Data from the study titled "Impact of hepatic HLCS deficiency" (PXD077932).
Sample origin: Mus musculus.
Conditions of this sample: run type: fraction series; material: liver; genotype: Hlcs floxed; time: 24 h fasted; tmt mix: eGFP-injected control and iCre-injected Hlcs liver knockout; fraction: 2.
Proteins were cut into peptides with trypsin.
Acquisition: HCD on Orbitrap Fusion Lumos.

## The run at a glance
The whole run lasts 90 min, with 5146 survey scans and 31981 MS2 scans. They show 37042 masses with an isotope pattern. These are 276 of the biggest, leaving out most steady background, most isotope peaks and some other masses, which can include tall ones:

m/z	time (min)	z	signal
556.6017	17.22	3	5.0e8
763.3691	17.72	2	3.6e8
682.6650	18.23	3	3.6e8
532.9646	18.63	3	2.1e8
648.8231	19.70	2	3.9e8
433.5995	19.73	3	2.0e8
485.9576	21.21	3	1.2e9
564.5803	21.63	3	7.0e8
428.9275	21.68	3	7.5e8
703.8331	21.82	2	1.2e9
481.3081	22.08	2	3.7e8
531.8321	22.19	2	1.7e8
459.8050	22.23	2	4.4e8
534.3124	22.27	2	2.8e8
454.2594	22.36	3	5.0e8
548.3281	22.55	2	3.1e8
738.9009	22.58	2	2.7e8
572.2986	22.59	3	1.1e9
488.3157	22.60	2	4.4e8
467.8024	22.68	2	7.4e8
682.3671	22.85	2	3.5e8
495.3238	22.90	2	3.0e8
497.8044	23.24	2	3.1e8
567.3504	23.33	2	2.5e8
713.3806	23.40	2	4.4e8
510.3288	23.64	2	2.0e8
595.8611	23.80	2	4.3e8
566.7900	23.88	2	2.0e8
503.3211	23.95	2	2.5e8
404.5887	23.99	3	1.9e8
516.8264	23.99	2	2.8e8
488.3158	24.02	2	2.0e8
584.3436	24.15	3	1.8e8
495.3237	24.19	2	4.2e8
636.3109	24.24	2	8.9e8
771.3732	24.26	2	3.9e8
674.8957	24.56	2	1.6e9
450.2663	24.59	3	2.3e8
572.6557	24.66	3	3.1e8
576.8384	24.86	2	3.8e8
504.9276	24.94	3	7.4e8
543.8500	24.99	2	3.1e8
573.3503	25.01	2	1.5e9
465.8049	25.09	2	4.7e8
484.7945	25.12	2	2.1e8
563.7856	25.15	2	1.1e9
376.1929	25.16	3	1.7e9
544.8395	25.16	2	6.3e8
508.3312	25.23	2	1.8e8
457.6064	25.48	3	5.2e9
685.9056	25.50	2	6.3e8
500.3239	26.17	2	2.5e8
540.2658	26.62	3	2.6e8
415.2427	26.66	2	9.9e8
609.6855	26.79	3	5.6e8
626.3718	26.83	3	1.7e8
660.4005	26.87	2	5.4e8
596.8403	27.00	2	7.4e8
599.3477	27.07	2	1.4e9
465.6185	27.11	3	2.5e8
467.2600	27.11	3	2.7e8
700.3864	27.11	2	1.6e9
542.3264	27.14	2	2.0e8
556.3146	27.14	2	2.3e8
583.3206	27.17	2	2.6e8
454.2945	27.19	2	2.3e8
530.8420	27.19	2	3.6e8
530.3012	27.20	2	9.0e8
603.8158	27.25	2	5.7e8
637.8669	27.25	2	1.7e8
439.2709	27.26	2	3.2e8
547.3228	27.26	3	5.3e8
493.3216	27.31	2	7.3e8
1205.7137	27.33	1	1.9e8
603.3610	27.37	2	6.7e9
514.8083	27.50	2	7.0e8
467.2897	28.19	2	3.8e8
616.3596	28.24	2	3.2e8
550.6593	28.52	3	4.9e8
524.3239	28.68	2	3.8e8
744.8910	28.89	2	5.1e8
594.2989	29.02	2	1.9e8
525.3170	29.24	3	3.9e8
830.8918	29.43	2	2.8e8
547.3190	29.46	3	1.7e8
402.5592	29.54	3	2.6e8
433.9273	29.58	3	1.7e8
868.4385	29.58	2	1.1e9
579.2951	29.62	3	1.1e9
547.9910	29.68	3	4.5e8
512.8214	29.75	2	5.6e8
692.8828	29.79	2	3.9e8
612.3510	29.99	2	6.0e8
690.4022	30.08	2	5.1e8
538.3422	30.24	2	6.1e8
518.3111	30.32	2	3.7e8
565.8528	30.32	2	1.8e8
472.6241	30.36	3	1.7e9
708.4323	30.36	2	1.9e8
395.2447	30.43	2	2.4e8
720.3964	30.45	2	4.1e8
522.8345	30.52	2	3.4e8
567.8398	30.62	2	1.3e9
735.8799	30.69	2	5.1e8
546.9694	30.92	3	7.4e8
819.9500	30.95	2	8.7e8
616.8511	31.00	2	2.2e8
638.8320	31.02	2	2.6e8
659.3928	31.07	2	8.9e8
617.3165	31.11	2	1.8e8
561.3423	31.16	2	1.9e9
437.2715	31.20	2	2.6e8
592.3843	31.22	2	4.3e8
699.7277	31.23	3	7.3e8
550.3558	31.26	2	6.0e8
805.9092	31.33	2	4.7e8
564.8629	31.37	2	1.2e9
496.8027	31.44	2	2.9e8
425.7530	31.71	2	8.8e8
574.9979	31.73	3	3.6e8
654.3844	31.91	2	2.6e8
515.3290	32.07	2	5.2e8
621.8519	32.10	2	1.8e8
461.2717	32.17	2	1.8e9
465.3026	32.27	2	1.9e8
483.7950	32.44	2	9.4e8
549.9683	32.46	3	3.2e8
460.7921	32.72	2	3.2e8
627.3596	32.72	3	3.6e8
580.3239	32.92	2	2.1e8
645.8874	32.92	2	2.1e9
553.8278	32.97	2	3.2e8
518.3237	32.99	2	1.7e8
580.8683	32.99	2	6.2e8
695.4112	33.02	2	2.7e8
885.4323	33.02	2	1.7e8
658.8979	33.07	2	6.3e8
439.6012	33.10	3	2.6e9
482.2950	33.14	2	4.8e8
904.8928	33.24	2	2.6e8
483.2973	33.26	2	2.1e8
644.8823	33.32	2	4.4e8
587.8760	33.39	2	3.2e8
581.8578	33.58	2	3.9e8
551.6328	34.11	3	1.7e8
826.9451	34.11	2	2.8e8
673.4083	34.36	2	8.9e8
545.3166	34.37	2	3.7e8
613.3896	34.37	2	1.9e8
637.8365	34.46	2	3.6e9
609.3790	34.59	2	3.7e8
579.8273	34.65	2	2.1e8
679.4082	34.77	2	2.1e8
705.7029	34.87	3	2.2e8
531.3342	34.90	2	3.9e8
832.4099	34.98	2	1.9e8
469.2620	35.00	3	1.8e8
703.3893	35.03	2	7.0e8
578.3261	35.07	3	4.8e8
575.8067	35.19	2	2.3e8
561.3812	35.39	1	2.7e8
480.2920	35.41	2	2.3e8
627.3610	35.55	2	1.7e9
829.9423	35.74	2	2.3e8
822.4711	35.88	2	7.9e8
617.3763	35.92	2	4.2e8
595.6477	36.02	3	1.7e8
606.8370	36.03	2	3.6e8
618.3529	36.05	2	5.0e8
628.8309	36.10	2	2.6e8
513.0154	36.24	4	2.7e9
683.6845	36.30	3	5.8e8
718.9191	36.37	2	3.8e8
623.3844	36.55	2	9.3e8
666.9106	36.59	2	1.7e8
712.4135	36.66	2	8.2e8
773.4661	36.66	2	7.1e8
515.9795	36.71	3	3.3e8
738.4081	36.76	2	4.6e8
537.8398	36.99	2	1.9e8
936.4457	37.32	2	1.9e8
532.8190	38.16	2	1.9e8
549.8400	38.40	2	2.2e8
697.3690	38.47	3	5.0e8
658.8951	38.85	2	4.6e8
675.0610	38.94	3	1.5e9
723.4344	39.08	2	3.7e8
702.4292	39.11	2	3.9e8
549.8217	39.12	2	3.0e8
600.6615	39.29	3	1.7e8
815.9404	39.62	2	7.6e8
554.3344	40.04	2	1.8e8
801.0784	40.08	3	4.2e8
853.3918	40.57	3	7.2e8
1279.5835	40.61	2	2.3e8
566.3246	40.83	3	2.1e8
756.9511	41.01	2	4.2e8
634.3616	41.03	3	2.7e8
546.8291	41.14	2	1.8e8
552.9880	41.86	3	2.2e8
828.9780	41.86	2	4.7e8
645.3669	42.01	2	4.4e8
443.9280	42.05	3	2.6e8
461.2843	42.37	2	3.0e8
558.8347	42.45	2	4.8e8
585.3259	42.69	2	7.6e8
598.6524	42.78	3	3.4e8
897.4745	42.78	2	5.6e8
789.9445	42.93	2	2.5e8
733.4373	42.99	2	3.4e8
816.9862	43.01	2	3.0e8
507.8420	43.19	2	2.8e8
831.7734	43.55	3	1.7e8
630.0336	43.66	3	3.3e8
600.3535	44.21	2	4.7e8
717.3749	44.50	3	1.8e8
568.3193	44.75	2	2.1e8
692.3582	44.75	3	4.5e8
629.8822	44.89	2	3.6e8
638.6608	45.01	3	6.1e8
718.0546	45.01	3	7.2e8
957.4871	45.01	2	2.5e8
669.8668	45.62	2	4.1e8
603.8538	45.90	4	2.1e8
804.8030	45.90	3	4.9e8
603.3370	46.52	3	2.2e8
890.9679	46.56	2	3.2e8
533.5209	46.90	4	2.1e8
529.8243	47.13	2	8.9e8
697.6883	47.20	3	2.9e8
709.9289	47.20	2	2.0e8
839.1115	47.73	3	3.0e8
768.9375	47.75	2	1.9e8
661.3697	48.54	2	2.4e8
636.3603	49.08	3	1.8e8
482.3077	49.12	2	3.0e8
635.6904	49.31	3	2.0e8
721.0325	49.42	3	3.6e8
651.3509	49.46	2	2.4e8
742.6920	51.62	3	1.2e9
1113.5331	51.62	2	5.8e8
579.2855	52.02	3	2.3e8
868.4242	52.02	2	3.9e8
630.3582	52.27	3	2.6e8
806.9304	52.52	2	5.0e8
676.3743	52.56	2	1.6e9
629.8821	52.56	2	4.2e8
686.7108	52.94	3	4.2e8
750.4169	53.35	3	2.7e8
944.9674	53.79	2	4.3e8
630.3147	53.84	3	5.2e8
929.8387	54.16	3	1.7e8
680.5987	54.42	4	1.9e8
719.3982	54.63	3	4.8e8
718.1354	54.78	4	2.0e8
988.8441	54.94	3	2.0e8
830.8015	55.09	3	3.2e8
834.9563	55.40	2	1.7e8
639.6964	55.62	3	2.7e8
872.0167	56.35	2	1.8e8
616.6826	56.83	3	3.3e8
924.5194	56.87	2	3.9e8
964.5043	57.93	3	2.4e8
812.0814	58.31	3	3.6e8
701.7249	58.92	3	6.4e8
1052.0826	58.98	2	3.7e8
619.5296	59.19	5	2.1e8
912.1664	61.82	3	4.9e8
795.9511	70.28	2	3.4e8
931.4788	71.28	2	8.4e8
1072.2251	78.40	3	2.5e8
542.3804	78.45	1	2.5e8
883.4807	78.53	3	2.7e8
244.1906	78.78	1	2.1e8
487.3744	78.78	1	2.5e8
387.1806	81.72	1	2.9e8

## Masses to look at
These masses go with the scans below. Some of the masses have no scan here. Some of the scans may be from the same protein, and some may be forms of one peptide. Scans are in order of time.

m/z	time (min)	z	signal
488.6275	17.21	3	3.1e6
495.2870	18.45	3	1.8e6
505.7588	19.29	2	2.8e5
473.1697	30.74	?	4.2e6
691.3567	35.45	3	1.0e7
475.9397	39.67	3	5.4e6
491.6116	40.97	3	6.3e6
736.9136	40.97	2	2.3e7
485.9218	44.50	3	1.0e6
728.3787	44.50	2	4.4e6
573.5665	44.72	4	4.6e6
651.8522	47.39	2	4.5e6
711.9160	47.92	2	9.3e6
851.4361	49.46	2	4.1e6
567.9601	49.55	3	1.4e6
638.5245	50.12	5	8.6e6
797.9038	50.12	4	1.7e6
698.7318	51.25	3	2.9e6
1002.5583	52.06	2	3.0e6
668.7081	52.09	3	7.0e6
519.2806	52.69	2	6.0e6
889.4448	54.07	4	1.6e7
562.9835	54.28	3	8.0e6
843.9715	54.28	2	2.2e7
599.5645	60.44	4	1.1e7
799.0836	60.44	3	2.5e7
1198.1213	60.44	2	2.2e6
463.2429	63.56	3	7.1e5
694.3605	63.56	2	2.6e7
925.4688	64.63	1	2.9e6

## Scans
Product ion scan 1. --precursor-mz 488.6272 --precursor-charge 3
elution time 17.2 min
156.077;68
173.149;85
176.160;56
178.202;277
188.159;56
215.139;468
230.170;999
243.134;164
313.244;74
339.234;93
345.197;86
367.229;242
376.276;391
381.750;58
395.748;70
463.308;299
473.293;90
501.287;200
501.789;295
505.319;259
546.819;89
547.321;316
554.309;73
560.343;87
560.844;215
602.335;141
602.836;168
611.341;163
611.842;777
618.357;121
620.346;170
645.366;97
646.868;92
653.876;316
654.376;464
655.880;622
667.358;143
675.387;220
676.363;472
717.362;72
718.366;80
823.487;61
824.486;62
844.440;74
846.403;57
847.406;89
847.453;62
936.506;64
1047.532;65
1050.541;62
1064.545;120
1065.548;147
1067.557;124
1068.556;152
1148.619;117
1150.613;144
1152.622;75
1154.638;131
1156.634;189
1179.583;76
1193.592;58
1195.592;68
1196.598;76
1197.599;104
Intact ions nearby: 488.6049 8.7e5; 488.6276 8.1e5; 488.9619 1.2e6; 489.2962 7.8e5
Plausible peptides:
1. [+229.1629]-DSK[+229.1629]PDSK[+229.1629] [90%]
Protein: Aftiphilin (Aftph, Q80WT5)
Ion assignments:
  230.17 cleaved tag
  376.28 y_1
  463.31 y_2
  675.39 y_4
  501.29 b_5 2+
  560.34 y_6 2+
  345.20 b_1

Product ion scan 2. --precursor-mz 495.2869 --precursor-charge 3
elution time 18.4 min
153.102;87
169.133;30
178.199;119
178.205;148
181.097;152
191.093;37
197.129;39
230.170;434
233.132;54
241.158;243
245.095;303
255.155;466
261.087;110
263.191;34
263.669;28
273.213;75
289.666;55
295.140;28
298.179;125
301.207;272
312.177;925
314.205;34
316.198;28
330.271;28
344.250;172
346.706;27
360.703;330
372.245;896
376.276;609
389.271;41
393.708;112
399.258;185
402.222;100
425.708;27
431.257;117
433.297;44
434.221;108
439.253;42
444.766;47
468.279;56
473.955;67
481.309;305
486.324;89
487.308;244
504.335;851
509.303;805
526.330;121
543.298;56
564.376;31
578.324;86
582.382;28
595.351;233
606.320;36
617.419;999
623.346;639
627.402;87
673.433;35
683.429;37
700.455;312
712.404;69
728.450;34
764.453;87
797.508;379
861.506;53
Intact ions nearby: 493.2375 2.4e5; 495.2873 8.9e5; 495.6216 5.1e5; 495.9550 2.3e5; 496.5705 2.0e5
Plausible peptides:
1. [+229.1629]-AAHNPM[+15.9949]IQK[+229.1629] [99%]
Protein: RING finger protein 113A (Rnf113a2, Q9D7A3)
Ion assignments:
  617.42 y_3
  312.18 b_4 2+
  372.25 b_2
  504.34 y_2
  509.30 b_3
  623.35 b_4
  376.28 y_1
  255.16 b_3 2+
  230.17 cleaved tag
  797.51 y_5-CH4SO
  360.70 b_5 2+
  700.46 y_4-CH4SO
  481.31 a_3
  245.10 PM[+15.9949] internal
  301.21 b_1
  487.31 y_2-NH3
  595.35 a_4
  399.26 y_5-CH4SO 2+
  344.25 a_2
  431.26 y_5 2+
  434.22 b_6 2+
  486.32 y_2-H2O
  764.45 y_4
  273.21 a_1
  473.96 precursor-CH4SO 3+
  861.51 y_5
  606.32 b_4-NH3
  425.71 b_6-NH3 2+

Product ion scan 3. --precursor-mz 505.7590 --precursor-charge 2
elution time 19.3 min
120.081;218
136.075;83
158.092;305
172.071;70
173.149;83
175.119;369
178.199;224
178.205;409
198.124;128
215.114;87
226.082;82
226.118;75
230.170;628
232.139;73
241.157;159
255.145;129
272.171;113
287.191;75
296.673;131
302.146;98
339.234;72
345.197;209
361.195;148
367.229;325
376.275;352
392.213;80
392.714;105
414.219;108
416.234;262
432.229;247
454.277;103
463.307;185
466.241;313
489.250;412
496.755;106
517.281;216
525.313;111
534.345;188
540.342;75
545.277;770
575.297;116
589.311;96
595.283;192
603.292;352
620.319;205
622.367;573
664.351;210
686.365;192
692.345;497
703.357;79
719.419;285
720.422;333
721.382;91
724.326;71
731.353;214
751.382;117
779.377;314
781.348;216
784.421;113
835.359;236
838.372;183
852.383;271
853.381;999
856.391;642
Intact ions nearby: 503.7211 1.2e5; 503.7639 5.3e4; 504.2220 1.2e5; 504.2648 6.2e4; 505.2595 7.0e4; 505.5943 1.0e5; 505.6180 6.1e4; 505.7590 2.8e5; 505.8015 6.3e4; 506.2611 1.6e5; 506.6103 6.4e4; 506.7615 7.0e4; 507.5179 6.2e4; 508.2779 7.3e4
Plausible peptides:
1. [+229.1629]-GEEFSGR [99%]
Protein: Cytochrome P450 2F2 (Cyp2f2, P33267) (or a close relative)
Ion assignments:
  545.28 b_3
  230.17 cleaved tag
  692.35 b_4
  175.12 y_1
  779.38 b_5
  466.24 y_4
  158.09 y_1-NH3
  416.23 b_2
  120.08 F immonium
  517.28 a_3
  664.35 a_4
  595.28 y_5
  751.38 a_5
  496.76 precursor-H2O 2+
  302.15 y_3-NH3
  215.11 y_2-NH3
  287.19 b_1
  232.14 y_2
  724.33 y_6
Likely interfering peptide: [+229.1629]-DSGNQPPAM[+15.9949]VPR (3+), giving y_2 272.17, b_2 432.23, b_3 489.25, y_5 589.31, b_4 603.29, y_6 686.37, b_5 731.35

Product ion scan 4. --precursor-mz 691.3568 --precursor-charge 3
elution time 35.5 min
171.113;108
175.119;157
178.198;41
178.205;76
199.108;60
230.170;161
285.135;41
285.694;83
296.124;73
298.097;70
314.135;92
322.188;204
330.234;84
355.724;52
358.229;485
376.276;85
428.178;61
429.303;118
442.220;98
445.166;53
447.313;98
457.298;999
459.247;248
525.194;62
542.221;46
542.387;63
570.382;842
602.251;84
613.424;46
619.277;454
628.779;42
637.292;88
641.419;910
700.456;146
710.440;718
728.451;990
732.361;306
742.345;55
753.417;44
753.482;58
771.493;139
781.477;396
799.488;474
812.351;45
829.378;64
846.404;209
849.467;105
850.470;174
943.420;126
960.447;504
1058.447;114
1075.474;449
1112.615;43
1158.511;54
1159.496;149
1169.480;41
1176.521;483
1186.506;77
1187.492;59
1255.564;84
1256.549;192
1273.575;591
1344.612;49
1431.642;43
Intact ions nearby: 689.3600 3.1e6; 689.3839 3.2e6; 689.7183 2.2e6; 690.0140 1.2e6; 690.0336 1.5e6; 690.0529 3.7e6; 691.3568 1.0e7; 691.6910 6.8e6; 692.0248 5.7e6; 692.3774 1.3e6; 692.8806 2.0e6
Plausible peptides:
1. [+229.1629]-QVLASAPTDNNLC[+57.0215]HFR [99%]
Protein: Pyrroline-5-carboxylate reductase 3 (Pycr3, Q9DCC4)
Ion assignments:
  457.30 b_2
  728.45 b_5
  641.42 b_4
  570.38 b_3
  710.44 b_5-H2O
  1273.58 y_10
  960.45 y_7
  358.23 b_1
  1176.52 y_9
  799.49 b_6
  619.28 y_4
  1075.47 y_8
  781.48 b_6-H2O
  732.36 y_5
  459.25 y_3
  846.40 y_6
  322.19 y_2
  1256.55 y_10-NH3
  230.17 cleaved tag
  175.12 y_1
  1159.50 y_9-NH3
  700.46 a_5
  771.49 a_6
  943.42 y_7-NH3
  429.30 a_2
  1058.45 y_8-NH3
  171.11 PT-CO internal
  442.22 y_3-NH3
  314.14 PTD internal
  637.29 y_10 2+
  1255.56 y_10-H2O
  602.25 y_4-NH3
  330.23 a_1
  296.12 PTD-H2O internal
  298.10 C[+57.0215]H internal
  829.38 y_6-NH3
  542.39 a_3
  428.18 PTDN internal
  199.11 PT internal
  1158.51 y_9-H2O
  445.17 C[+57.0215]HF internal
  1344.61 y_11
  542.22 PTDNN internal
  613.42 a_4
  1112.62 b_9
  1431.64 y_12
  628.78 y_10-NH3 2+
  285.14 HF internal

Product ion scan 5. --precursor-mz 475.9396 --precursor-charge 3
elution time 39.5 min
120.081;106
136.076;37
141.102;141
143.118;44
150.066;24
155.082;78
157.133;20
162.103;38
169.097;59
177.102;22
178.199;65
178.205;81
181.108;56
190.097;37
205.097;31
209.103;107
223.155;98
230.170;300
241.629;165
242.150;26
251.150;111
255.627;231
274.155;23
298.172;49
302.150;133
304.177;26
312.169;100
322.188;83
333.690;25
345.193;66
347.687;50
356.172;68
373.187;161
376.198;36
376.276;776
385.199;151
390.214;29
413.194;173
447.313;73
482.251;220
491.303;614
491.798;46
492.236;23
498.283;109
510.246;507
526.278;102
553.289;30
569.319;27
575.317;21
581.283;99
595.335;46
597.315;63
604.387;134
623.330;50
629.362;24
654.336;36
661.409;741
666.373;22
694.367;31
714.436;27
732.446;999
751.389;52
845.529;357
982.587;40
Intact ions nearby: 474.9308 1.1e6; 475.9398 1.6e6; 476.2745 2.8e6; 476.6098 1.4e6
Plausible peptides:
1. APGFAHLAGLDK[+229.1629] [99%]
Protein: NADH dehydrogenase [ubiquinone] iron-sulfur protein 2, mitochondrial (Ndufs2, Q91WD5)
Ion assignments:
  732.45 y_5
  376.28 y_1
  661.41 y_4
  491.30 y_2
  510.25 PGFAH internal
  845.53 y_6
  230.17 cleaved tag
  413.19 GFAH internal
  373.19 b_4
  141.10 a_2
  604.39 y_3
  302.15 PGF internal
  251.15 HL internal
  209.10 AH internal
  120.08 F immonium
  581.28 b_6
  223.16 HL-CO internal
  322.19 AHL internal
  155.08 PG internal
  356.17 FAH internal
  345.19 a_4
  169.10 b_2
  181.11 AH-CO internal
  347.69 b_7 2+
  623.33 PGFAHL internal
  491.80 y_7 2+
  982.59 y_7
  694.37 b_7
  205.10 GF internal
  553.29 a_6
  714.44 y_5-H2O
  242.15 LAG internal
  629.36 y_10 2+
  177.10 GF-CO internal
  666.37 a_7

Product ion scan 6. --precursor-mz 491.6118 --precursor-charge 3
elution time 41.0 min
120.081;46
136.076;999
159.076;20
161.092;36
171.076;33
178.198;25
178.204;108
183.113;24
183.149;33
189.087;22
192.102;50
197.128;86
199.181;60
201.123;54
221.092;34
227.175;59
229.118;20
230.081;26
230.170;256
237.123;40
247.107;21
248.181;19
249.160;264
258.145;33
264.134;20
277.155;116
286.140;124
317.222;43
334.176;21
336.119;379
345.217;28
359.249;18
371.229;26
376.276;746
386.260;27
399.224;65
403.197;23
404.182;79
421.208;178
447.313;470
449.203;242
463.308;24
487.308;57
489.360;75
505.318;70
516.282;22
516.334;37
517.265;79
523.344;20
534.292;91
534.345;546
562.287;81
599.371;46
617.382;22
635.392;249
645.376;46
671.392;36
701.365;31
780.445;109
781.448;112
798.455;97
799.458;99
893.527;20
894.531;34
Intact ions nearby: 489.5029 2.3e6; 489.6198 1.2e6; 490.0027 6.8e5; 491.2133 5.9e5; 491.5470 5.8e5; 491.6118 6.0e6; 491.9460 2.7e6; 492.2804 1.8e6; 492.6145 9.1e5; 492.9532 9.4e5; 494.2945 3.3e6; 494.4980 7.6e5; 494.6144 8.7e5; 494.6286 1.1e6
Plausible peptides:
1. IYGDIIYTSAK[+229.1629] [99%]
Protein: Succinate-semialdehyde dehydrogenase, mitochondrial (Aldh5a1, Q8BWF0)
Ion assignments:
  136.08 Y immonium
  376.28 y_1
  534.35 y_3
  447.31 y_2
  336.12 YGD internal
  249.16 a_2
  230.17 cleaved tag
  635.39 y_4
  449.20 b_4
  421.21 a_4
  286.14 GDI internal
  277.16 b_2
  780.45 y_5-H2O
  799.46 y_5 isotope
  798.46 y_5
  534.29 a_5
  562.29 b_5
  399.22 GDII internal
  199.18 II-CO internal
  227.18 II internal
  201.12 DI-CO internal
  516.33 y_3-H2O
  161.09 TS-CO internal
  221.09 YG internal
  171.08 TS-H2O internal
  189.09 TS internal
  617.38 y_4-H2O
  334.18 b_3
  229.12 DI internal
  893.53 y_6-H2O
  159.08 SA internal
  359.25 y_1-NH3

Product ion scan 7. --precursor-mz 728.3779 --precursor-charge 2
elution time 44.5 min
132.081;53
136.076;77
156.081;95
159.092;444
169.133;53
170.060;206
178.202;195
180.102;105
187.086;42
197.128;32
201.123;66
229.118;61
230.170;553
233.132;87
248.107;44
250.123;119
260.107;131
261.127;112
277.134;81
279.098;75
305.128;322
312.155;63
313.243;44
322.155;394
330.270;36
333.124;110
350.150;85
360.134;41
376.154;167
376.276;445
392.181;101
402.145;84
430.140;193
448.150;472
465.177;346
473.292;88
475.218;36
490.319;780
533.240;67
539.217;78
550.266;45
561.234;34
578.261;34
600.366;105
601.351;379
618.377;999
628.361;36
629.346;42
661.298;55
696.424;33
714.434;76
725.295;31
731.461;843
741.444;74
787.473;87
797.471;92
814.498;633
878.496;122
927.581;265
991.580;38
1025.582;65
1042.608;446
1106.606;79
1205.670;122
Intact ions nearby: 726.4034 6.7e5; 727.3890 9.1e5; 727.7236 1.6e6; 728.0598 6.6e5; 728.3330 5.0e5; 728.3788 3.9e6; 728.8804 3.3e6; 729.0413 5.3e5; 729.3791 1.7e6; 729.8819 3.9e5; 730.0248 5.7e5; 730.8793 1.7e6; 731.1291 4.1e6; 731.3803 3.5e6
Plausible peptides:
1. WYDLM[+15.9949]IQNK[+229.1629] [99%]
Protein: Succinate-semialdehyde dehydrogenase, mitochondrial (Aldh5a1, Q8BWF0)
Ion assignments:
  618.38 y_3
  731.46 y_4
  490.32 y_2
  814.50 y_5-CH4SO
  230.17 cleaved tag
  1042.61 y_7-CH4SO
  376.28 y_1
  159.09 W immonium
  322.16 a_2
  601.35 y_3-NH3
  465.18 b_3
  927.58 y_6-CH4SO
  376.15 DLM[+15.9949] internal
  1205.67 y_8-CH4SO
  878.50 y_5
  261.13 LM[+15.9949] internal
  600.37 y_3-H2O
  392.18 YDL internal
  473.29 y_2-NH3
  233.13 LM[+15.9949]-CO internal
  350.15 b_2
  1106.61 y_7
  539.22 YDLM[+15.9949] internal
  136.08 Y immonium
  714.43 y_4-NH3
  279.10 YD internal
  201.12 DL-CO internal
  229.12 DL internal
  661.30 b_5-CH4SO
  550.27 a_4
  991.58 y_6
  578.26 b_4
  725.30 b_5

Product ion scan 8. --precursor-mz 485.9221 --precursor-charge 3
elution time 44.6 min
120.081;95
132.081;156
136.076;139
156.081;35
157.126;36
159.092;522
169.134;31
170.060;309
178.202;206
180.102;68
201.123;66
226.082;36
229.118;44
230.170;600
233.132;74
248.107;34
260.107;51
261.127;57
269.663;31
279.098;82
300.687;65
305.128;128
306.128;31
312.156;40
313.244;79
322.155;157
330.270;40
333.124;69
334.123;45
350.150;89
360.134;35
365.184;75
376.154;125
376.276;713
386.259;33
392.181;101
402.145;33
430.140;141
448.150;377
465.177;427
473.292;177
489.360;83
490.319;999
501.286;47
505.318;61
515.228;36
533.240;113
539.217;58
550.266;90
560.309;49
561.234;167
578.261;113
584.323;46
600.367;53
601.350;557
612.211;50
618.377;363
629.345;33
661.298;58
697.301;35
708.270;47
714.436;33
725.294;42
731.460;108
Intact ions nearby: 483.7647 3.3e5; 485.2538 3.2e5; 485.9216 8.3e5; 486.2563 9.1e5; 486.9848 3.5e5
The same neutral mass as scan 7, at another charge and at about the same time. Shared peaks include that scan's b_2, b_3, b_4, b_5, y_1, y_2, y_3 and y_4.
Plausible peptides:
1. WYDLM[+15.9949]IQNK[+229.1629] [99%]
Protein: Succinate-semialdehyde dehydrogenase, mitochondrial (Aldh5a1, Q8BWF0)
Ion assignments:
  490.32 y_2
  376.28 y_1
  230.17 cleaved tag
  601.35 y_3-NH3
  159.09 W immonium
  465.18 b_3
  618.38 y_3
  473.29 y_2-NH3
  322.16 a_2
  136.08 Y immonium
  376.15 DLM[+15.9949] internal
  578.26 b_4
  731.46 y_4
  392.18 YDL internal
  550.27 a_4
  350.15 b_2
  279.10 YD internal
  233.13 LM[+15.9949]-CO internal
  201.12 DL-CO internal
  539.22 YDLM[+15.9949] internal
  661.30 b_5-CH4SO
  261.13 LM[+15.9949] internal
  600.37 y_3-H2O
  229.12 DL internal
  725.29 b_5
  697.30 a_5
  714.44 y_4-NH3

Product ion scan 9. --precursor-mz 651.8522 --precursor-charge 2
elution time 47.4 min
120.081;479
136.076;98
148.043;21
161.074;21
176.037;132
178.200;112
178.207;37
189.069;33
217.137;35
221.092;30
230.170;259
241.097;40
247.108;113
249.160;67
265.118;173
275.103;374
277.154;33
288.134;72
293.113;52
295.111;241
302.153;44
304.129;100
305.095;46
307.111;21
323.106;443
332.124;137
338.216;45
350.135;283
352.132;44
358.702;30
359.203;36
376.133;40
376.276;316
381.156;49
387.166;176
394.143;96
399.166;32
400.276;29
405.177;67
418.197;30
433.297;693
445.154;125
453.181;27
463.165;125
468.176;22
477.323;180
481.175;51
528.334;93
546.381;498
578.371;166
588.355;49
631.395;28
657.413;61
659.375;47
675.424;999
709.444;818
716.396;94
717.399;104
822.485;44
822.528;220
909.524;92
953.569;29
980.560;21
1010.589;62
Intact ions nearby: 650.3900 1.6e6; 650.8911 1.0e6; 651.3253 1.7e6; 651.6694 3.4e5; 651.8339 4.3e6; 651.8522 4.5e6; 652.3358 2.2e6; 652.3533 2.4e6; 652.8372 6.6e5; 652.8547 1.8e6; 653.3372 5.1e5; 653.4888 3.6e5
Plausible peptides:
1. EYGMIYLGK[+229.1629] [99%]
Protein: Staphylococcal nuclease domain-containing protein 1 (Snd1, Q78PY7)
Ion assignments:
  709.44 y_4
  433.30 y_2
  546.38 y_3
  275.10 b_2-H2O
  376.28 y_1
  350.14 b_3
  230.17 cleaved tag
  822.53 y_5
  265.12 a_2
  332.12 b_3-H2O
  463.17 b_4-H2O
  136.08 Y immonium
  249.16 IY-CO internal
  1010.59 y_7
  293.11 b_2
  481.18 b_4
  352.13 YGM internal
  302.15 GMI internal
  189.07 GM internal
  277.15 IY internal
  221.09 YG internal
  953.57 y_6
  453.18 a_4
  161.07 GM-CO internal

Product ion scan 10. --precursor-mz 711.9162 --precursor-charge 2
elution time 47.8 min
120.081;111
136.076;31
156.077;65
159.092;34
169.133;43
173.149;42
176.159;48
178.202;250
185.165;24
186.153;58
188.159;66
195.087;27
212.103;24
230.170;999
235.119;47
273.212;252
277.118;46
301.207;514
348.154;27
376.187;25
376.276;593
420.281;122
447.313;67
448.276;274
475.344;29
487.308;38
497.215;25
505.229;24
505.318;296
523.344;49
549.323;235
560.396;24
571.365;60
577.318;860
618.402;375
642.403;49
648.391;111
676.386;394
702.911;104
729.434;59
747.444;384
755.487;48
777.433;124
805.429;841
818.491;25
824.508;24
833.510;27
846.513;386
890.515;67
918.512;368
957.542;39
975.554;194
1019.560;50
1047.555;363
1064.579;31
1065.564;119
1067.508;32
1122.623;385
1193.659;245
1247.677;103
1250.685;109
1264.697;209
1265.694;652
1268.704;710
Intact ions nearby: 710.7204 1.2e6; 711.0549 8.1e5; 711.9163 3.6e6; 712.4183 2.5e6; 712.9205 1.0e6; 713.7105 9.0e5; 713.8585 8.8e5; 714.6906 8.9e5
Plausible peptides:
1. [+229.1629]-AFEVELEK[+229.1629] [99%]
Protein: Bile salt export pump (Abcb11, Q9QY30)
Ion assignments:
  230.17 cleaved tag
  577.32 b_3
  805.43 b_5
  376.28 y_1
  301.21 b_1
  676.39 b_4
  846.51 y_5
  1122.62 y_7
  747.44 y_4
  618.40 y_3
  918.51 b_6
  1047.56 b_7
  505.32 y_2
  448.28 b_2
  273.21 a_1
  549.32 a_3
  975.55 y_6
  777.43 a_5
  420.28 a_2
  648.39 a_4
  120.08 F immonium
  702.91 precursor-H2O 2+
  890.52 a_6
  729.43 y_4-H2O
  1019.56 a_7
  277.12 FE internal
  957.54 y_6-H2O
  487.31 y_2-H2O
  376.19 FEV internal
  505.23 FEVE internal

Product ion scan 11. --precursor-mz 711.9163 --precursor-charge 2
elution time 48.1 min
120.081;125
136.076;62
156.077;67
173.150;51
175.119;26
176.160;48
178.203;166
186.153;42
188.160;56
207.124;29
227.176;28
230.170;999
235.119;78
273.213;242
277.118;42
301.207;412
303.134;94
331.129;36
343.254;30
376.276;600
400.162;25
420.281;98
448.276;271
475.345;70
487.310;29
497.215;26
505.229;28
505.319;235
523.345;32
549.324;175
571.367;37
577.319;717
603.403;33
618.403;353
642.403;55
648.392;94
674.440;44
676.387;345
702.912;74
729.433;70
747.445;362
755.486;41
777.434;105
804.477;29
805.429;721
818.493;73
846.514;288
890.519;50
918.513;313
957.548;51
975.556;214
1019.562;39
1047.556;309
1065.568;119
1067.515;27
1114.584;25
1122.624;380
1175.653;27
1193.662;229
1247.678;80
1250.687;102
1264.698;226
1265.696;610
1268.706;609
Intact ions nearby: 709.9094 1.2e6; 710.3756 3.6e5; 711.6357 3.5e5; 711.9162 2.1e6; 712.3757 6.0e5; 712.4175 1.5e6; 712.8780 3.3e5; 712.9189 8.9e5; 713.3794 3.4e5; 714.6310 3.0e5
Same precursor as scan 10 and at about the same time. The peaks in common include that scan's b_7, y_1, y_2, y_3, y_4, y_5, y_6 and y_7.
Plausible peptides:
1. [+229.1629]-AFEVELEK[+229.1629] [99%]
Protein: Bile salt export pump (Abcb11, Q9QY30)
Ion assignments:
  230.17 cleaved tag
  805.43 b_5
  577.32 b_3
  376.28 y_1
  301.21 b_1
  1122.62 y_7
  747.45 y_4
  618.40 y_3
  676.39 b_4
  918.51 b_6
  1047.56 b_7
  846.51 y_5
  448.28 b_2
  273.21 a_1
  505.32 y_2
  975.56 y_6
  549.32 a_3
  120.08 F immonium
  777.43 a_5
  420.28 a_2
  648.39 a_4
  702.91 precursor-H2O 2+
  729.43 y_4-H2O
  957.55 y_6-H2O
  890.52 a_6
  277.12 FE internal
  1019.56 a_7
  487.31 y_2-H2O
  505.23 FEVE internal

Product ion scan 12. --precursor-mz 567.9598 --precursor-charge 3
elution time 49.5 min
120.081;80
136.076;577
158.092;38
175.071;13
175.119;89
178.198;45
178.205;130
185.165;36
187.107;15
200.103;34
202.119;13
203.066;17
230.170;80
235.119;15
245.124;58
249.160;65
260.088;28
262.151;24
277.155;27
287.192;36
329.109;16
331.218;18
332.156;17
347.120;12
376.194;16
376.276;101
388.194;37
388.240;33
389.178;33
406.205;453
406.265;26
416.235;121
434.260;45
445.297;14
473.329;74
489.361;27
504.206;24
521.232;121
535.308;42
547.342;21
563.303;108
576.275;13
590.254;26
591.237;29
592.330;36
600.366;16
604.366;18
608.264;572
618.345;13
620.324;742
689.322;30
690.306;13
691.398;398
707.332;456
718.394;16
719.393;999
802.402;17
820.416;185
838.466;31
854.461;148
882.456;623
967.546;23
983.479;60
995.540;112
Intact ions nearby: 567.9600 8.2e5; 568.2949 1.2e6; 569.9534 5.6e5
Plausible peptides:
1. [+229.1629]-GEFGVYLVSDGSSR [99%]
Protein: NADH dehydrogenase [ubiquinone] iron-sulfur protein 2, mitochondrial (Ndufs2, Q91WD5)
Ion assignments:
  719.39 b_5
  620.32 b_4
  882.46 b_6
  136.08 Y immonium
  608.26 y_6
  707.33 y_7
  406.21 y_4
  691.40 a_5
  820.42 y_8
  854.46 a_6
  416.24 b_2
  521.23 y_5
  995.54 b_7
  563.30 b_3
  175.12 y_1
  230.17 cleaved tag
  120.08 F immonium
  249.16 YL-CO internal
  983.48 y_9
  245.12 y_2-NH3
  535.31 a_3
  158.09 y_1-NH3
  388.19 y_4-H2O
  287.19 b_1
  592.33 a_4
  389.18 y_4-NH3
  388.24 a_2
  689.32 y_7-H2O
  591.24 y_6-NH3
  260.09 SDG internal
  277.16 YL internal
  590.25 y_6-H2O
  262.15 y_2
  504.21 y_5-NH3
  967.55 a_7
  332.16 y_3-NH3
  203.07 SD internal
  802.40 y_8-H2O
  187.11 VS internal
  690.31 y_7-NH3
  175.07 SS internal
  347.12 SDGS internal

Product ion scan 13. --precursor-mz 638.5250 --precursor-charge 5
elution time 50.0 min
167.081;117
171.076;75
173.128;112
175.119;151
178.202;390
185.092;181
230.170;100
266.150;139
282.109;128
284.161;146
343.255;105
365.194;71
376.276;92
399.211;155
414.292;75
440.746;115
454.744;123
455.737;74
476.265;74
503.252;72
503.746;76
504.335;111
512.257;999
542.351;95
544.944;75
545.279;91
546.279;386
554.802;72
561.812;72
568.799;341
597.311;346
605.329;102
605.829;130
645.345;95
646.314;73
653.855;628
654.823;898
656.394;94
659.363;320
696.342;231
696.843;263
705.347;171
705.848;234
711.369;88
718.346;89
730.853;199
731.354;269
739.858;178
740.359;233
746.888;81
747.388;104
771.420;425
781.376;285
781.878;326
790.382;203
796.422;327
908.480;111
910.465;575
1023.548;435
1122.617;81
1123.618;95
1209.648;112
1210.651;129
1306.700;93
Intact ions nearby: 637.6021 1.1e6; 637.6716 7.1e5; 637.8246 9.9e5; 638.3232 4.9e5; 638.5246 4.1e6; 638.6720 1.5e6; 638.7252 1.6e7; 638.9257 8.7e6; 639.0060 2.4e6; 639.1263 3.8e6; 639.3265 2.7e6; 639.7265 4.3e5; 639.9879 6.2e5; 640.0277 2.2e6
Plausible peptides:
1. [+229.1629]-IAQNDHDLGDTSTVADPSVINHLFSHR [99%]
Protein: Acetyl-coenzyme A synthetase, cytoplasmic (Acss2, Q9QXG4)
Ion assignments:
  512.26 b_7 2+
  654.82 b_10 2+
  653.86 y_11 2+
  910.47 y_7
  1023.55 y_8
  771.42 b_5
  546.28 y_4
  597.31 b_9 2+
  568.80 b_8 2+
  796.42 y_6
  659.36 y_5
  696.84 b_11-H2O 2+ isotope
  705.85 b_11 2+ isotope
  740.36 b_12-H2O 2+ isotope
  696.34 b_11-H2O 2+
  790.38 b_13-H2O 2+
  185.09 PS internal
  739.86 b_12-H2O 2+
  705.35 b_11 2+
  399.21 y_3
  175.12 y_1
  284.16 PSV internal
  266.15 PSV-H2O internal
  605.83 y_10 2+ isotope
  1210.65 y_10 isotope
  454.74 b_6 2+
  167.08 PS-H2O internal
  1209.65 y_10
  908.48 b_6
  343.26 b_1
  747.39 y_13 2+ isotope
  605.33 y_10 2+
  230.17 cleaved tag
  645.35 y_11-NH3 2+
  1123.62 y_9 isotope
  542.35 b_3
  656.39 b_4
  1306.70 y_11
  711.37 y_12 2+
  746.89 y_13 2+
  1122.62 y_9
  503.75 b_7-NH3 2+
  414.29 b_2
  455.74 y_7 2+
  646.31 b_10-NH3 2+
  503.25 b_7-H2O 2+
  561.81 y_9 2+
  365.19 INH internal

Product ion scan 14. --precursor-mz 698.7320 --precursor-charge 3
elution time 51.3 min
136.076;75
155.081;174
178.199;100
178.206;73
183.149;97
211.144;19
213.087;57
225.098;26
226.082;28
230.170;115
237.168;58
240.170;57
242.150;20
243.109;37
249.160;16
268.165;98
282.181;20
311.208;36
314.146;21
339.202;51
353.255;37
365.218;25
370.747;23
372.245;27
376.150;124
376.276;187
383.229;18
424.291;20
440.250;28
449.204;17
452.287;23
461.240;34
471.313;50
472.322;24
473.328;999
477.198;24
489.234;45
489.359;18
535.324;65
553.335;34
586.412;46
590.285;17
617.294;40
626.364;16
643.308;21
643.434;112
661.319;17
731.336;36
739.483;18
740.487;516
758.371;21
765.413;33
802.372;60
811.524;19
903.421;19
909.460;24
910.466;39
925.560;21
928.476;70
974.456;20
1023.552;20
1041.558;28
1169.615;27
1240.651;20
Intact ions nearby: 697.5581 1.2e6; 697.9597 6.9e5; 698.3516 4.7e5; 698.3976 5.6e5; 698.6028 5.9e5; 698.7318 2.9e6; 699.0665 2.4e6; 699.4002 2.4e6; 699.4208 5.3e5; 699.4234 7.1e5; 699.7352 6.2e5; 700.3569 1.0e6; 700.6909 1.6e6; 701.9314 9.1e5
Plausible peptides:
1. IGPIATPDYIQNAPGLPK[+229.1629] [99%]
Protein: Acetyl-coenzyme A synthetase, cytoplasmic (Acss2, Q9QXG4)
Ion assignments:
  473.33 y_2
  740.49 y_5
  376.28 y_1
  155.08 GP internal
  376.15 PDY internal
  230.17 cleaved tag
  643.43 y_4
  268.17 b_3
  183.15 PI-CO internal
  136.08 Y immonium
  928.48 b_9
  535.32 b_6-H2O
  237.17 y_2 2+
  240.17 a_3
  213.09 PD internal
  339.20 GPIA internal
  586.41 y_3
  489.23 PDYI internal
  617.29 PDYIQ internal
  910.47 b_9-H2O
  243.11 QN internal
  731.34 PDYIQN internal
  553.34 b_6
  765.41 b_8
  1041.56 b_10
  1169.62 b_11
  365.22 PGLP internal
  477.20 TPDY internal
  370.75 y_5 2+
  452.29 b_5
  925.56 y_7
  314.15 QNA internal
  1023.55 b_10-H2O
  242.15 IQ internal
  282.18 PIA internal
  424.29 a_5
  811.52 y_6
  211.14 PI internal
  383.23 PIAT internal

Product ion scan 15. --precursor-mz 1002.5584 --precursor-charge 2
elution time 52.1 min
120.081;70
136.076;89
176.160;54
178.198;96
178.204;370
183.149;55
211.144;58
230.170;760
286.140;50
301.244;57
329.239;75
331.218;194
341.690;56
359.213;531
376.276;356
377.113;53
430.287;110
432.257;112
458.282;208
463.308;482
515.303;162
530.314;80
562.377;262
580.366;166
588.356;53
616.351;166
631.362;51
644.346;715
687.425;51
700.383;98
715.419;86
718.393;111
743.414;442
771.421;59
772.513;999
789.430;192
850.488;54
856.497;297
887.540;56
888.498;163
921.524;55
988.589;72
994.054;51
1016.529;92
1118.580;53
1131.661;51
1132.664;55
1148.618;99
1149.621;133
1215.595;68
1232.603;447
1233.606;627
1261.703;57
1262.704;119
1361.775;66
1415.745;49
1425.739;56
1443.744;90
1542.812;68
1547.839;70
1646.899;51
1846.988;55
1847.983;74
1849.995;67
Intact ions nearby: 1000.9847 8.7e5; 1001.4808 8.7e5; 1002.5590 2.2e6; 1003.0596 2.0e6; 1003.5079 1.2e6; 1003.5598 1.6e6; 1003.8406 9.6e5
Plausible peptides:
1. [+229.1629]-EVGEVLC[+57.0215]TDPLVSK[+229.1629] [99%]
Protein: Succinate-semialdehyde dehydrogenase, mitochondrial (Aldh5a1, Q8BWF0)
Ion assignments:
  772.51 y_5
  230.17 cleaved tag
  644.35 b_4
  1233.61 b_9 isotope
  359.21 b_1
  463.31 y_2
  1232.60 b_9
  743.41 b_5
  376.28 y_1
  856.50 b_6
  562.38 y_3
  458.28 b_2
  331.22 a_1
  616.35 a_4
  515.30 b_3
  1149.62 y_8 isotope
  430.29 a_2
  1148.62 y_8
  1016.53 b_7
  715.42 a_5
  988.59 y_7
  211.14 PL internal
  1261.70 y_9
  887.54 y_6
  183.15 PL-CO internal
  377.11 C[+57.0215]TD internal
  631.36 y_9 2+
  994.05 precursor-NH3 2+
  286.14 VGE internal

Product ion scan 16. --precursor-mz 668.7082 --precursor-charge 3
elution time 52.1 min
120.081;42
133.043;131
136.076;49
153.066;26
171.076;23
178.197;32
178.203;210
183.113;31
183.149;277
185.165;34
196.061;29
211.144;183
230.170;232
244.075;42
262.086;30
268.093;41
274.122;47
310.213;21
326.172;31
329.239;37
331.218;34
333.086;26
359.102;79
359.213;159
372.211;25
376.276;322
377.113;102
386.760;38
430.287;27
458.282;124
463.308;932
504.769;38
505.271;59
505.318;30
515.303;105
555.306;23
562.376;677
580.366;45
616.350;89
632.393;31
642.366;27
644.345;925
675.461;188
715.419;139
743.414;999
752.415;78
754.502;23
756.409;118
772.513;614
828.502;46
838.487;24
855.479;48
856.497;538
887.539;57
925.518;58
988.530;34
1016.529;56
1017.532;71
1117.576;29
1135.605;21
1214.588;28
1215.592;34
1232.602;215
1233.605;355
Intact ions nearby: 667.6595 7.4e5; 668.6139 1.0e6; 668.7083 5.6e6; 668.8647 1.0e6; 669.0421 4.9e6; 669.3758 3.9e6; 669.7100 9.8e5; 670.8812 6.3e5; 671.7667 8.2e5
The same neutral mass as scan 15, at another charge and at about the same time. Recurring here: that scan's b_6, b_7, b_9, y_1, y_2, y_3, y_5 and y_6.
Plausible peptides:
1. [+229.1629]-EVGEVLC[+57.0215]TDPLVSK[+229.1629] [99%]
Protein: Succinate-semialdehyde dehydrogenase, mitochondrial (Aldh5a1, Q8BWF0)
Ion assignments:
  743.41 b_5
  463.31 y_2
  644.35 b_4
  562.38 y_3
  772.51 y_5
  856.50 b_6
  376.28 y_1
  183.15 PL-CO internal
  230.17 cleaved tag
  1232.60 b_9
  675.46 y_4
  211.14 PL internal
  359.21 b_1
  715.42 a_5
  133.04 C(cam) immonium
  458.28 b_2
  515.30 b_3
  377.11 C[+57.0215]TD internal
  616.35 a_4
  359.10 C[+57.0215]TD-H2O internal
  1017.53 b_7 isotope
  887.54 y_6
  1016.53 b_7
  274.12 LC[+57.0215] internal
  828.50 a_6
  244.08 C[+57.0215]T-H2O internal
  386.76 y_5 2+
  331.22 a_1
  988.53 a_7
  1215.59 b_9-H2O isotope
  326.17 DPL internal
  262.09 C[+57.0215]T internal
  1117.58 b_8
  1214.59 b_9-H2O
  430.29 a_2
  838.49 b_6-H2O
  754.50 y_5-H2O
  310.21 PLV internal

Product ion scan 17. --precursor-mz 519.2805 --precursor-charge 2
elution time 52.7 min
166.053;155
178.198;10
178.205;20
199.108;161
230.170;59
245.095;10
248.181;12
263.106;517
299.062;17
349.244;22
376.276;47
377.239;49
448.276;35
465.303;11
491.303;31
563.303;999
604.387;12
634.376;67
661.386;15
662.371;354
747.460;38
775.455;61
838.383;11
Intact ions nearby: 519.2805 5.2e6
Plausible peptides:
1. [+229.1629]-FADVIPM[+15.9949] [99%]
Protein: Cytochrome P450 2F2 (Cyp2f2, P33267)
Ion assignments:
  563.30 b_3
  263.11 y_2
  662.37 b_4
  199.11 y_2-CH4SO
  166.05 y_1
  634.38 a_4
  775.46 b_5
  230.17 cleaved tag
  377.24 b_1
  747.46 a_5
  448.28 b_2
  349.24 a_1
  245.10 y_2-H2O

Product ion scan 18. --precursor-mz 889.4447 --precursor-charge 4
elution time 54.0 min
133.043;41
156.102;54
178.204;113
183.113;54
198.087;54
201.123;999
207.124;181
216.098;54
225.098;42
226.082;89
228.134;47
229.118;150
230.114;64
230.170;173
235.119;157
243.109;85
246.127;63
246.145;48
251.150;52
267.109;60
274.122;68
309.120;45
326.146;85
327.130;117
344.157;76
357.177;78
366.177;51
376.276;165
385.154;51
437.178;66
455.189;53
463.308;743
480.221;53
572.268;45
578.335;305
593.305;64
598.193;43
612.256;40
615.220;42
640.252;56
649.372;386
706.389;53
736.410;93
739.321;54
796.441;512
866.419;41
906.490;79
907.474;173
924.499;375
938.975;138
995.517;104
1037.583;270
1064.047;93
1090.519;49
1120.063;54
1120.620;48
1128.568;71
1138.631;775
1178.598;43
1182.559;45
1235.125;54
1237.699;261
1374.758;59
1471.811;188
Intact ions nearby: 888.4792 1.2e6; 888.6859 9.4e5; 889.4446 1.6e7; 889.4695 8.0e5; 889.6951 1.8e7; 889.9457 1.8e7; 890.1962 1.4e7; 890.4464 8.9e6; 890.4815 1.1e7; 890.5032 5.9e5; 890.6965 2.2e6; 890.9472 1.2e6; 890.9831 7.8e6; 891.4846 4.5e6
Plausible peptides:
1. DIQNTQC[+57.0215]LLNVEHLSASC[+57.0215]PHVTLQFADSK[+229.1629] [99%]
Protein: Staphylococcal nuclease domain-containing protein 1 (Snd1, Q78PY7)
Ion assignments:
  201.12 a_2
  1138.63 y_8
  463.31 y_2
  796.44 y_5
  649.37 y_4
  924.50 y_6
  578.34 y_3
  1037.58 y_7
  1237.70 y_9
  1471.81 y_11
  207.12 PH-CO internal
  230.17 cleaved tag
  907.47 y_6-NH3
  376.28 y_1
  235.12 PH internal
  229.12 b_2
  938.98 y_15 2+
  995.52 y_16 2+
  1064.05 y_17 2+
  736.41 y_11 2+
  243.11 QN internal
  326.15 QNT-H2O internal
  906.49 y_6-H2O
  357.18 b_3
  344.16 QNT internal
  1128.57 y_18 2+
  274.12 C[+57.0215]L internal
  230.11 TQ internal
  246.13 C[+57.0215]L-CO internal
  267.11 EH internal
  1374.76 y_10
  198.09 NT-H2O internal
  1120.06 y_18-NH3 2+
  1235.13 y_20 2+
  216.10 NT internal
  480.22 NVEH internal
  251.15 HL internal
  366.18 VEH internal
  1120.62 y_8-H2O
  228.13 LN internal
  572.27 b_5
  1182.56 b_10-H2O
  133.04 C(cam) immonium

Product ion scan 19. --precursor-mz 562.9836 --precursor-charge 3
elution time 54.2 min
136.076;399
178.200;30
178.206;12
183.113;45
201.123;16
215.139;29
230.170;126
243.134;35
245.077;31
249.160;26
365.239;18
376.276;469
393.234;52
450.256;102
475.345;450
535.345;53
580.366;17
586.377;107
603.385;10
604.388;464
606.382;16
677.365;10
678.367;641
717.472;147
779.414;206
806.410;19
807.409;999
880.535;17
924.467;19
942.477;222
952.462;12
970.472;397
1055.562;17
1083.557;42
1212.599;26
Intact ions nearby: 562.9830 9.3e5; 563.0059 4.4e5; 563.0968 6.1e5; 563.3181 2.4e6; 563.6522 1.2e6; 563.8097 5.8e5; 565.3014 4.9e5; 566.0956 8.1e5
Plausible peptides:
1. [+229.1629]-YGIDEYLEVK[+229.1629] [99%]
Protein: Succinate-semialdehyde dehydrogenase, mitochondrial (Aldh5a1, Q8BWF0)
Ion assignments:
  807.41 b_5
  678.37 b_4
  376.28 y_1
  604.39 y_3
  475.35 y_2
  136.08 Y immonium
  970.47 b_6
  942.48 a_6
  779.41 a_5
  717.47 y_4
  230.17 cleaved tag
  586.38 y_3-H2O
  450.26 b_2
  535.35 a_3
  393.23 b_1
  1083.56 b_7
  243.13 LE internal
  245.08 DE internal
  215.14 LE-CO internal
  1212.60 b_8
  365.24 a_1
  1055.56 a_7
  880.54 y_5
  952.46 b_6-H2O

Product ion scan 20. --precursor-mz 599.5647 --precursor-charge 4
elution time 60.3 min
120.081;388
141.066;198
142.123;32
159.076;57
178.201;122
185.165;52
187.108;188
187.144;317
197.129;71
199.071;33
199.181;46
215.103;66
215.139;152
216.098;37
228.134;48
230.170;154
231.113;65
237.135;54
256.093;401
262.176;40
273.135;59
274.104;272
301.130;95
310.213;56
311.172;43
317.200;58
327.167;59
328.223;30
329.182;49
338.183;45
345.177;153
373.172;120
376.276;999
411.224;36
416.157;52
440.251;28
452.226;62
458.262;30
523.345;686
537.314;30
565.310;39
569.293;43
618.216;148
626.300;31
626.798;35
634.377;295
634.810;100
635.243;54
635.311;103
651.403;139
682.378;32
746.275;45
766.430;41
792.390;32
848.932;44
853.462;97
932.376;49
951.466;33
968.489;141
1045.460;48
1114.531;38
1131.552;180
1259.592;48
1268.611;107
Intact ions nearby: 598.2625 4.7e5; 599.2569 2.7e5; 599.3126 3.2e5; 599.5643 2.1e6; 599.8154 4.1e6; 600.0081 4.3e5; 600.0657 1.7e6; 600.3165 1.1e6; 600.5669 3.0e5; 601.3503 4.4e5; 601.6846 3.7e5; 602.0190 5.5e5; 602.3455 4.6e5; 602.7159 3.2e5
Plausible peptides:
1. GTDVITLLNTVHYDSDQFK[+229.1629] [99%]
Protein: Cytochrome P450 2F2 (Cyp2f2, P33267)
Ion assignments:
  376.28 y_1
  523.35 y_2
  256.09 b_3-H2O
  120.08 F immonium
  187.14 IT-CO internal
  634.38 y_3-NH3
  274.10 b_3
  141.07 b_2-H2O
  187.11 DV-CO internal
  1131.55 y_7
  230.17 cleaved tag
  345.18 a_4
  215.14 IT internal
  968.49 y_6
  651.40 y_3
  373.17 b_4
  1268.61 y_8
  635.31 y_8 2+ isotope
  634.81 y_8 2+
  853.46 y_5
  301.13 HY internal
  197.13 IT-H2O internal
  215.10 DV internal
  452.23 NTVH internal
  273.14 HY-CO internal
  159.08 b_2
  310.21 ITL-H2O internal
  237.14 VH internal
  416.16 HYD internal
  329.18 LNT internal
  228.13 LN internal
  338.18 TVH internal
  569.29 b_6-H2O
  311.17 LNT-H2O internal
  766.43 y_4
  262.18 y_2 2+
  1114.53 y_7-NH3
  216.10 NT internal
  626.80 y_8-NH3 2+ isotope
  951.47 y_6-NH3
  682.38 b_7-H2O
  626.30 y_8-NH3 2+
  328.22 ITL internal

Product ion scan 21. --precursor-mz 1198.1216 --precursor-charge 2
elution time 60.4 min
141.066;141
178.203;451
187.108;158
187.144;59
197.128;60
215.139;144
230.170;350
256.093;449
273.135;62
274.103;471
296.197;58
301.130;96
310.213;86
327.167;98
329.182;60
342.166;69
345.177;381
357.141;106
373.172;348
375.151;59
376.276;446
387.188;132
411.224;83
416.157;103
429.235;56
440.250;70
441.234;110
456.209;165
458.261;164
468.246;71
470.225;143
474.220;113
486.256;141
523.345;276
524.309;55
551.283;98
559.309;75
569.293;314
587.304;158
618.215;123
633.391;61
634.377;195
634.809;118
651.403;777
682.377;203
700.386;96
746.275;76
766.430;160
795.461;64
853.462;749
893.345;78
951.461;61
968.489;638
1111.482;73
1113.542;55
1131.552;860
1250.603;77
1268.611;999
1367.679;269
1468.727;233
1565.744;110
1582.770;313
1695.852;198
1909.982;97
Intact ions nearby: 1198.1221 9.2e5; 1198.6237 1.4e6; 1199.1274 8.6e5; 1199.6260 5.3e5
Same neutral mass as scan 20, in a different charge state and at about the same time. Shared peaks include that scan's y_1, y_2, y_3, y_4, y_5, y_6, y_7 and y_8.
Plausible peptides:
1. GTDVITLLNTVHYDSDQFK[+229.1629] [99%]
Protein: Cytochrome P450 2F2 (Cyp2f2, P33267)
Ion assignments:
  1268.61 y_8
  1131.55 y_7
  651.40 y_3
  853.46 y_5
  968.49 y_6
  274.10 b_3
  256.09 b_3-H2O
  376.28 y_1
  345.18 a_4
  230.17 cleaved tag
  373.17 b_4
  569.29 b_6-H2O
  1582.77 y_11
  523.35 y_2
  1367.68 y_9
  1468.73 y_10
  682.38 b_7-H2O
  1695.85 y_12
  634.38 y_3-NH3
  458.26 a_5
  766.43 y_4
  587.30 b_6
  215.14 IT internal
  141.07 b_2-H2O
  486.26 b_5
  1565.74 y_11-NH3
  416.16 HYD internal
  1909.98 y_14
  700.39 b_7
  301.13 HY internal
  1250.60 y_8-H2O
  559.31 a_6
  468.25 b_5-H2O
  795.46 b_8-H2O
  273.14 HY-CO internal
  951.46 y_6-NH3
  633.39 y_3-H2O
  197.13 IT-H2O internal
  329.18 LNT internal
  187.14 IT-CO internal
  429.24 TDVI internal
  1113.54 y_7-H2O

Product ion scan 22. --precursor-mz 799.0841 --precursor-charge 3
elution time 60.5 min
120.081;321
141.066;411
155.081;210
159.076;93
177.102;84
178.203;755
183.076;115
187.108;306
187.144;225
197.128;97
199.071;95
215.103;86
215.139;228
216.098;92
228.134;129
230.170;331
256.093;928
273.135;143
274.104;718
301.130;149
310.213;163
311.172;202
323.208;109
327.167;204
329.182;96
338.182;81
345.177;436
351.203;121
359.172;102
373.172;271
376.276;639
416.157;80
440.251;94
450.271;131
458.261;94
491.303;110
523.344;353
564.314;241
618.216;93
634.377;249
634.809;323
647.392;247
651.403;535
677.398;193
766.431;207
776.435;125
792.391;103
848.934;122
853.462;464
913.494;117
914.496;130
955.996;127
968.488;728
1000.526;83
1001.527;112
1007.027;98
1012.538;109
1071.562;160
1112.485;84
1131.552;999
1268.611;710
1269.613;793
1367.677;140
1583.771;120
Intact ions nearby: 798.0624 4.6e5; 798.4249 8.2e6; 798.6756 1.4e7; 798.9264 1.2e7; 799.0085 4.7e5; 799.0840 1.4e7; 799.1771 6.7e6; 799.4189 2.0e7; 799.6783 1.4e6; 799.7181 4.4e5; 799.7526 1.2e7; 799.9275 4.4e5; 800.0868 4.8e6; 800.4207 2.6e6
Same neutral mass as scan 20, at another charge and at about the same time. Recurring here: scan 20's y_2, y_3, y_4, y_5, y_6, y_7, y_8 and y_8 2+.
Plausible peptides:
1. GTDVITLLNTVHYDSDQFK[+229.1629] [99%]
Protein: Cytochrome P450 2F2 (Cyp2f2, P33267)
Ion assignments:
  1131.55 y_7
  256.09 b_3-H2O
  1269.61 y_8 isotope
  968.49 y_6
  274.10 b_3
  1268.61 y_8
  376.28 y_1
  651.40 y_3
  853.46 y_5
  345.18 a_4
  141.07 b_2-H2O
  523.34 y_2
  230.17 cleaved tag
  634.81 y_8 2+
  120.08 F immonium
  187.11 DV-CO internal
  373.17 b_4
  634.38 y_3-NH3
  215.14 IT internal
  187.14 IT-CO internal
  766.43 y_4
  311.17 LNT-H2O internal
  301.13 HY internal
  273.14 HY-CO internal
  1367.68 y_9
  228.13 LN internal
  197.13 IT-H2O internal
  329.18 LNT internal
  159.08 b_2
  216.10 NT internal
  215.10 DV internal
  338.18 TVH internal
  416.16 HYD internal

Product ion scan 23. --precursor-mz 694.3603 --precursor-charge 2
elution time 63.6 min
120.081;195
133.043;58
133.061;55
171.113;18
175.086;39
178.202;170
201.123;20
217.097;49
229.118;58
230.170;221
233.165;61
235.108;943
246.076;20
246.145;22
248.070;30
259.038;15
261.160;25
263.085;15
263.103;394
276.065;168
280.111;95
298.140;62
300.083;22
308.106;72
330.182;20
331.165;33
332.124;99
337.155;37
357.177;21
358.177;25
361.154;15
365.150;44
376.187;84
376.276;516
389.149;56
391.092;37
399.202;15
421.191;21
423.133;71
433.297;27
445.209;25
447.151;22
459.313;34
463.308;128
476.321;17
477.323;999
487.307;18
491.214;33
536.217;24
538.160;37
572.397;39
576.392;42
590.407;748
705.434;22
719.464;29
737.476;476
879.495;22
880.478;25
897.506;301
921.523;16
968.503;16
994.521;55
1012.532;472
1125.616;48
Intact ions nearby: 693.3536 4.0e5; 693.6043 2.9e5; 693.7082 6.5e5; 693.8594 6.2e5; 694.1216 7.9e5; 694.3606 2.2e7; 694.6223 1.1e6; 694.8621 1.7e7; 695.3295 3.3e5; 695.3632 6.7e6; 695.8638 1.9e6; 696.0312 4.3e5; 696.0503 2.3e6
Plausible peptides:
1. DFIDC[+57.0215]FLTK[+229.1629] [99%]
Protein: Cytochrome P450 2F2 (Cyp2f2, P33267)
Ion assignments:
  477.32 y_2
  235.11 a_2
  590.41 y_3
  376.28 y_1
  737.48 y_4
  1012.53 y_6
  263.10 b_2
  897.51 y_5
  230.17 cleaved tag
  120.08 F immonium
  276.07 DC[+57.0215] internal
  280.11 C[+57.0215]F-CO internal
  376.19 b_3
  308.11 C[+57.0215]F internal
  423.13 DC[+57.0215]F internal
  233.17 FI-CO internal
  229.12 ID internal
  133.04 C(cam) immonium
  389.15 IDC[+57.0215] internal
  994.52 y_6-H2O
  1125.62 y_7
  572.40 y_3-H2O
  459.31 y_2-H2O
  491.21 b_4
  248.07 DC[+57.0215]-CO internal
  719.46 y_4-H2O
  358.18 b_3-H2O
  261.16 FI internal
  880.48 y_5-NH3
  536.22 FIDC[+57.0215] internal
  879.50 y_5-H2O
  421.19 C[+57.0215]FL internal
  201.12 ID-CO internal

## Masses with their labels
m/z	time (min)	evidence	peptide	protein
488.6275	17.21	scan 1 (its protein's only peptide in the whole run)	[+229.1629]-DSK[+229.1629]PDSK[+229.1629]	Aftph (rests on one peptide)
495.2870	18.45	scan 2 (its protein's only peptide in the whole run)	[+229.1629]-AAHNPM[+15.9949]IQK[+229.1629]	Rnf113a2 (rests on one peptide)
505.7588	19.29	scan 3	[+229.1629]-GEEFSGR	Cyp2f2 (or a close relative)
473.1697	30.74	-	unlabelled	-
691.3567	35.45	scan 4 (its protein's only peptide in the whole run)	[+229.1629]-QVLASAPTDNNLC[+57.0215]HFR	Pycr3 (rests on one peptide)
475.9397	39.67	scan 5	APGFAHLAGLDK[+229.1629]	Ndufs2
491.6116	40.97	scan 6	IYGDIIYTSAK[+229.1629]	Aldh5a1
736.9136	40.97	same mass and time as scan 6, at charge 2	IYGDIIYTSAK[+229.1629]	Aldh5a1
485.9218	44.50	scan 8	WYDLM[+15.9949]IQNK[+229.1629]	Aldh5a1
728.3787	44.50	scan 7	WYDLM[+15.9949]IQNK[+229.1629]	Aldh5a1
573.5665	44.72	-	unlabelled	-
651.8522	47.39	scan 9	EYGMIYLGK[+229.1629]	Snd1
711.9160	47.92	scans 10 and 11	[+229.1629]-AFEVELEK[+229.1629]	Abcb11
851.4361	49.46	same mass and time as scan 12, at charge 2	[+229.1629]-GEFGVYLVSDGSSR	Ndufs2
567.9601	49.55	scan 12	[+229.1629]-GEFGVYLVSDGSSR	Ndufs2
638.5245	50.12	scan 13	[+229.1629]-IAQNDHDLGDTSTVADPSVINHLFSHR	Acss2
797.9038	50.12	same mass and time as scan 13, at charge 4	[+229.1629]-IAQNDHDLGDTSTVADPSVINHLFSHR	Acss2
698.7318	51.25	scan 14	IGPIATPDYIQNAPGLPK[+229.1629]	Acss2
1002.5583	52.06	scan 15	[+229.1629]-EVGEVLC[+57.0215]TDPLVSK[+229.1629]	Aldh5a1
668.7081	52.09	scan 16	[+229.1629]-EVGEVLC[+57.0215]TDPLVSK[+229.1629]	Aldh5a1
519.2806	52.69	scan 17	[+229.1629]-FADVIPM[+15.9949]	Cyp2f2
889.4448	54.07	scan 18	DIQNTQC[+57.0215]LLNVEHLSASC[+57.0215]PHVTLQFADSK[+229.1629]	Snd1
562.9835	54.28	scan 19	[+229.1629]-YGIDEYLEVK[+229.1629]	Aldh5a1
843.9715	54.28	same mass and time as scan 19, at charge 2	[+229.1629]-YGIDEYLEVK[+229.1629]	Aldh5a1
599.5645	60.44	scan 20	GTDVITLLNTVHYDSDQFK[+229.1629]	Cyp2f2
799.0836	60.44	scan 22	GTDVITLLNTVHYDSDQFK[+229.1629]	Cyp2f2
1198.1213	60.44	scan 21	GTDVITLLNTVHYDSDQFK[+229.1629]	Cyp2f2
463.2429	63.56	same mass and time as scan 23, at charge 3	DFIDC[+57.0215]FLTK[+229.1629]	Cyp2f2
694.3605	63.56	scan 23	DFIDC[+57.0215]FLTK[+229.1629]	Cyp2f2
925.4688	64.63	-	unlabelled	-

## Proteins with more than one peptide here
- Scans 3, 17, 20, 21, 22 and 23: 4 peptides of Cytochrome P450 2F2 (Cyp2f2, P33267). These scans cover residues 92-98, 263-271, 359-365 and 385-403 of its 491 residues. 1 of the peptides could also come from a close relative.
- Scans 5 and 12: 2 peptides of NADH dehydrogenase [ubiquinone] iron-sulfur protein 2, mitochondrial (Ndufs2, Q91WD5). These scans cover residues 405-418 and 426-437 of its 463 residues.
- Scans 6, 7, 8, 15, 16 and 19: 4 peptides of Succinate-semialdehyde dehydrogenase, mitochondrial (Aldh5a1, Q8BWF0). These scans cover residues 115-123, 162-172, 254-267 and 507-516 of its 523 residues.
- Scans 9 and 18: 2 peptides of Staphylococcal nuclease domain-containing protein 1 (Snd1, Q78PY7). These scans cover residues 108-116 and 820-848 of its 910 residues.
- Scans 13 and 14: 2 peptides of Acetyl-coenzyme A synthetase, cytoplasmic (Acss2, Q9QXG4). These scans cover residues 639-656 and 670-696 of its 701 residues.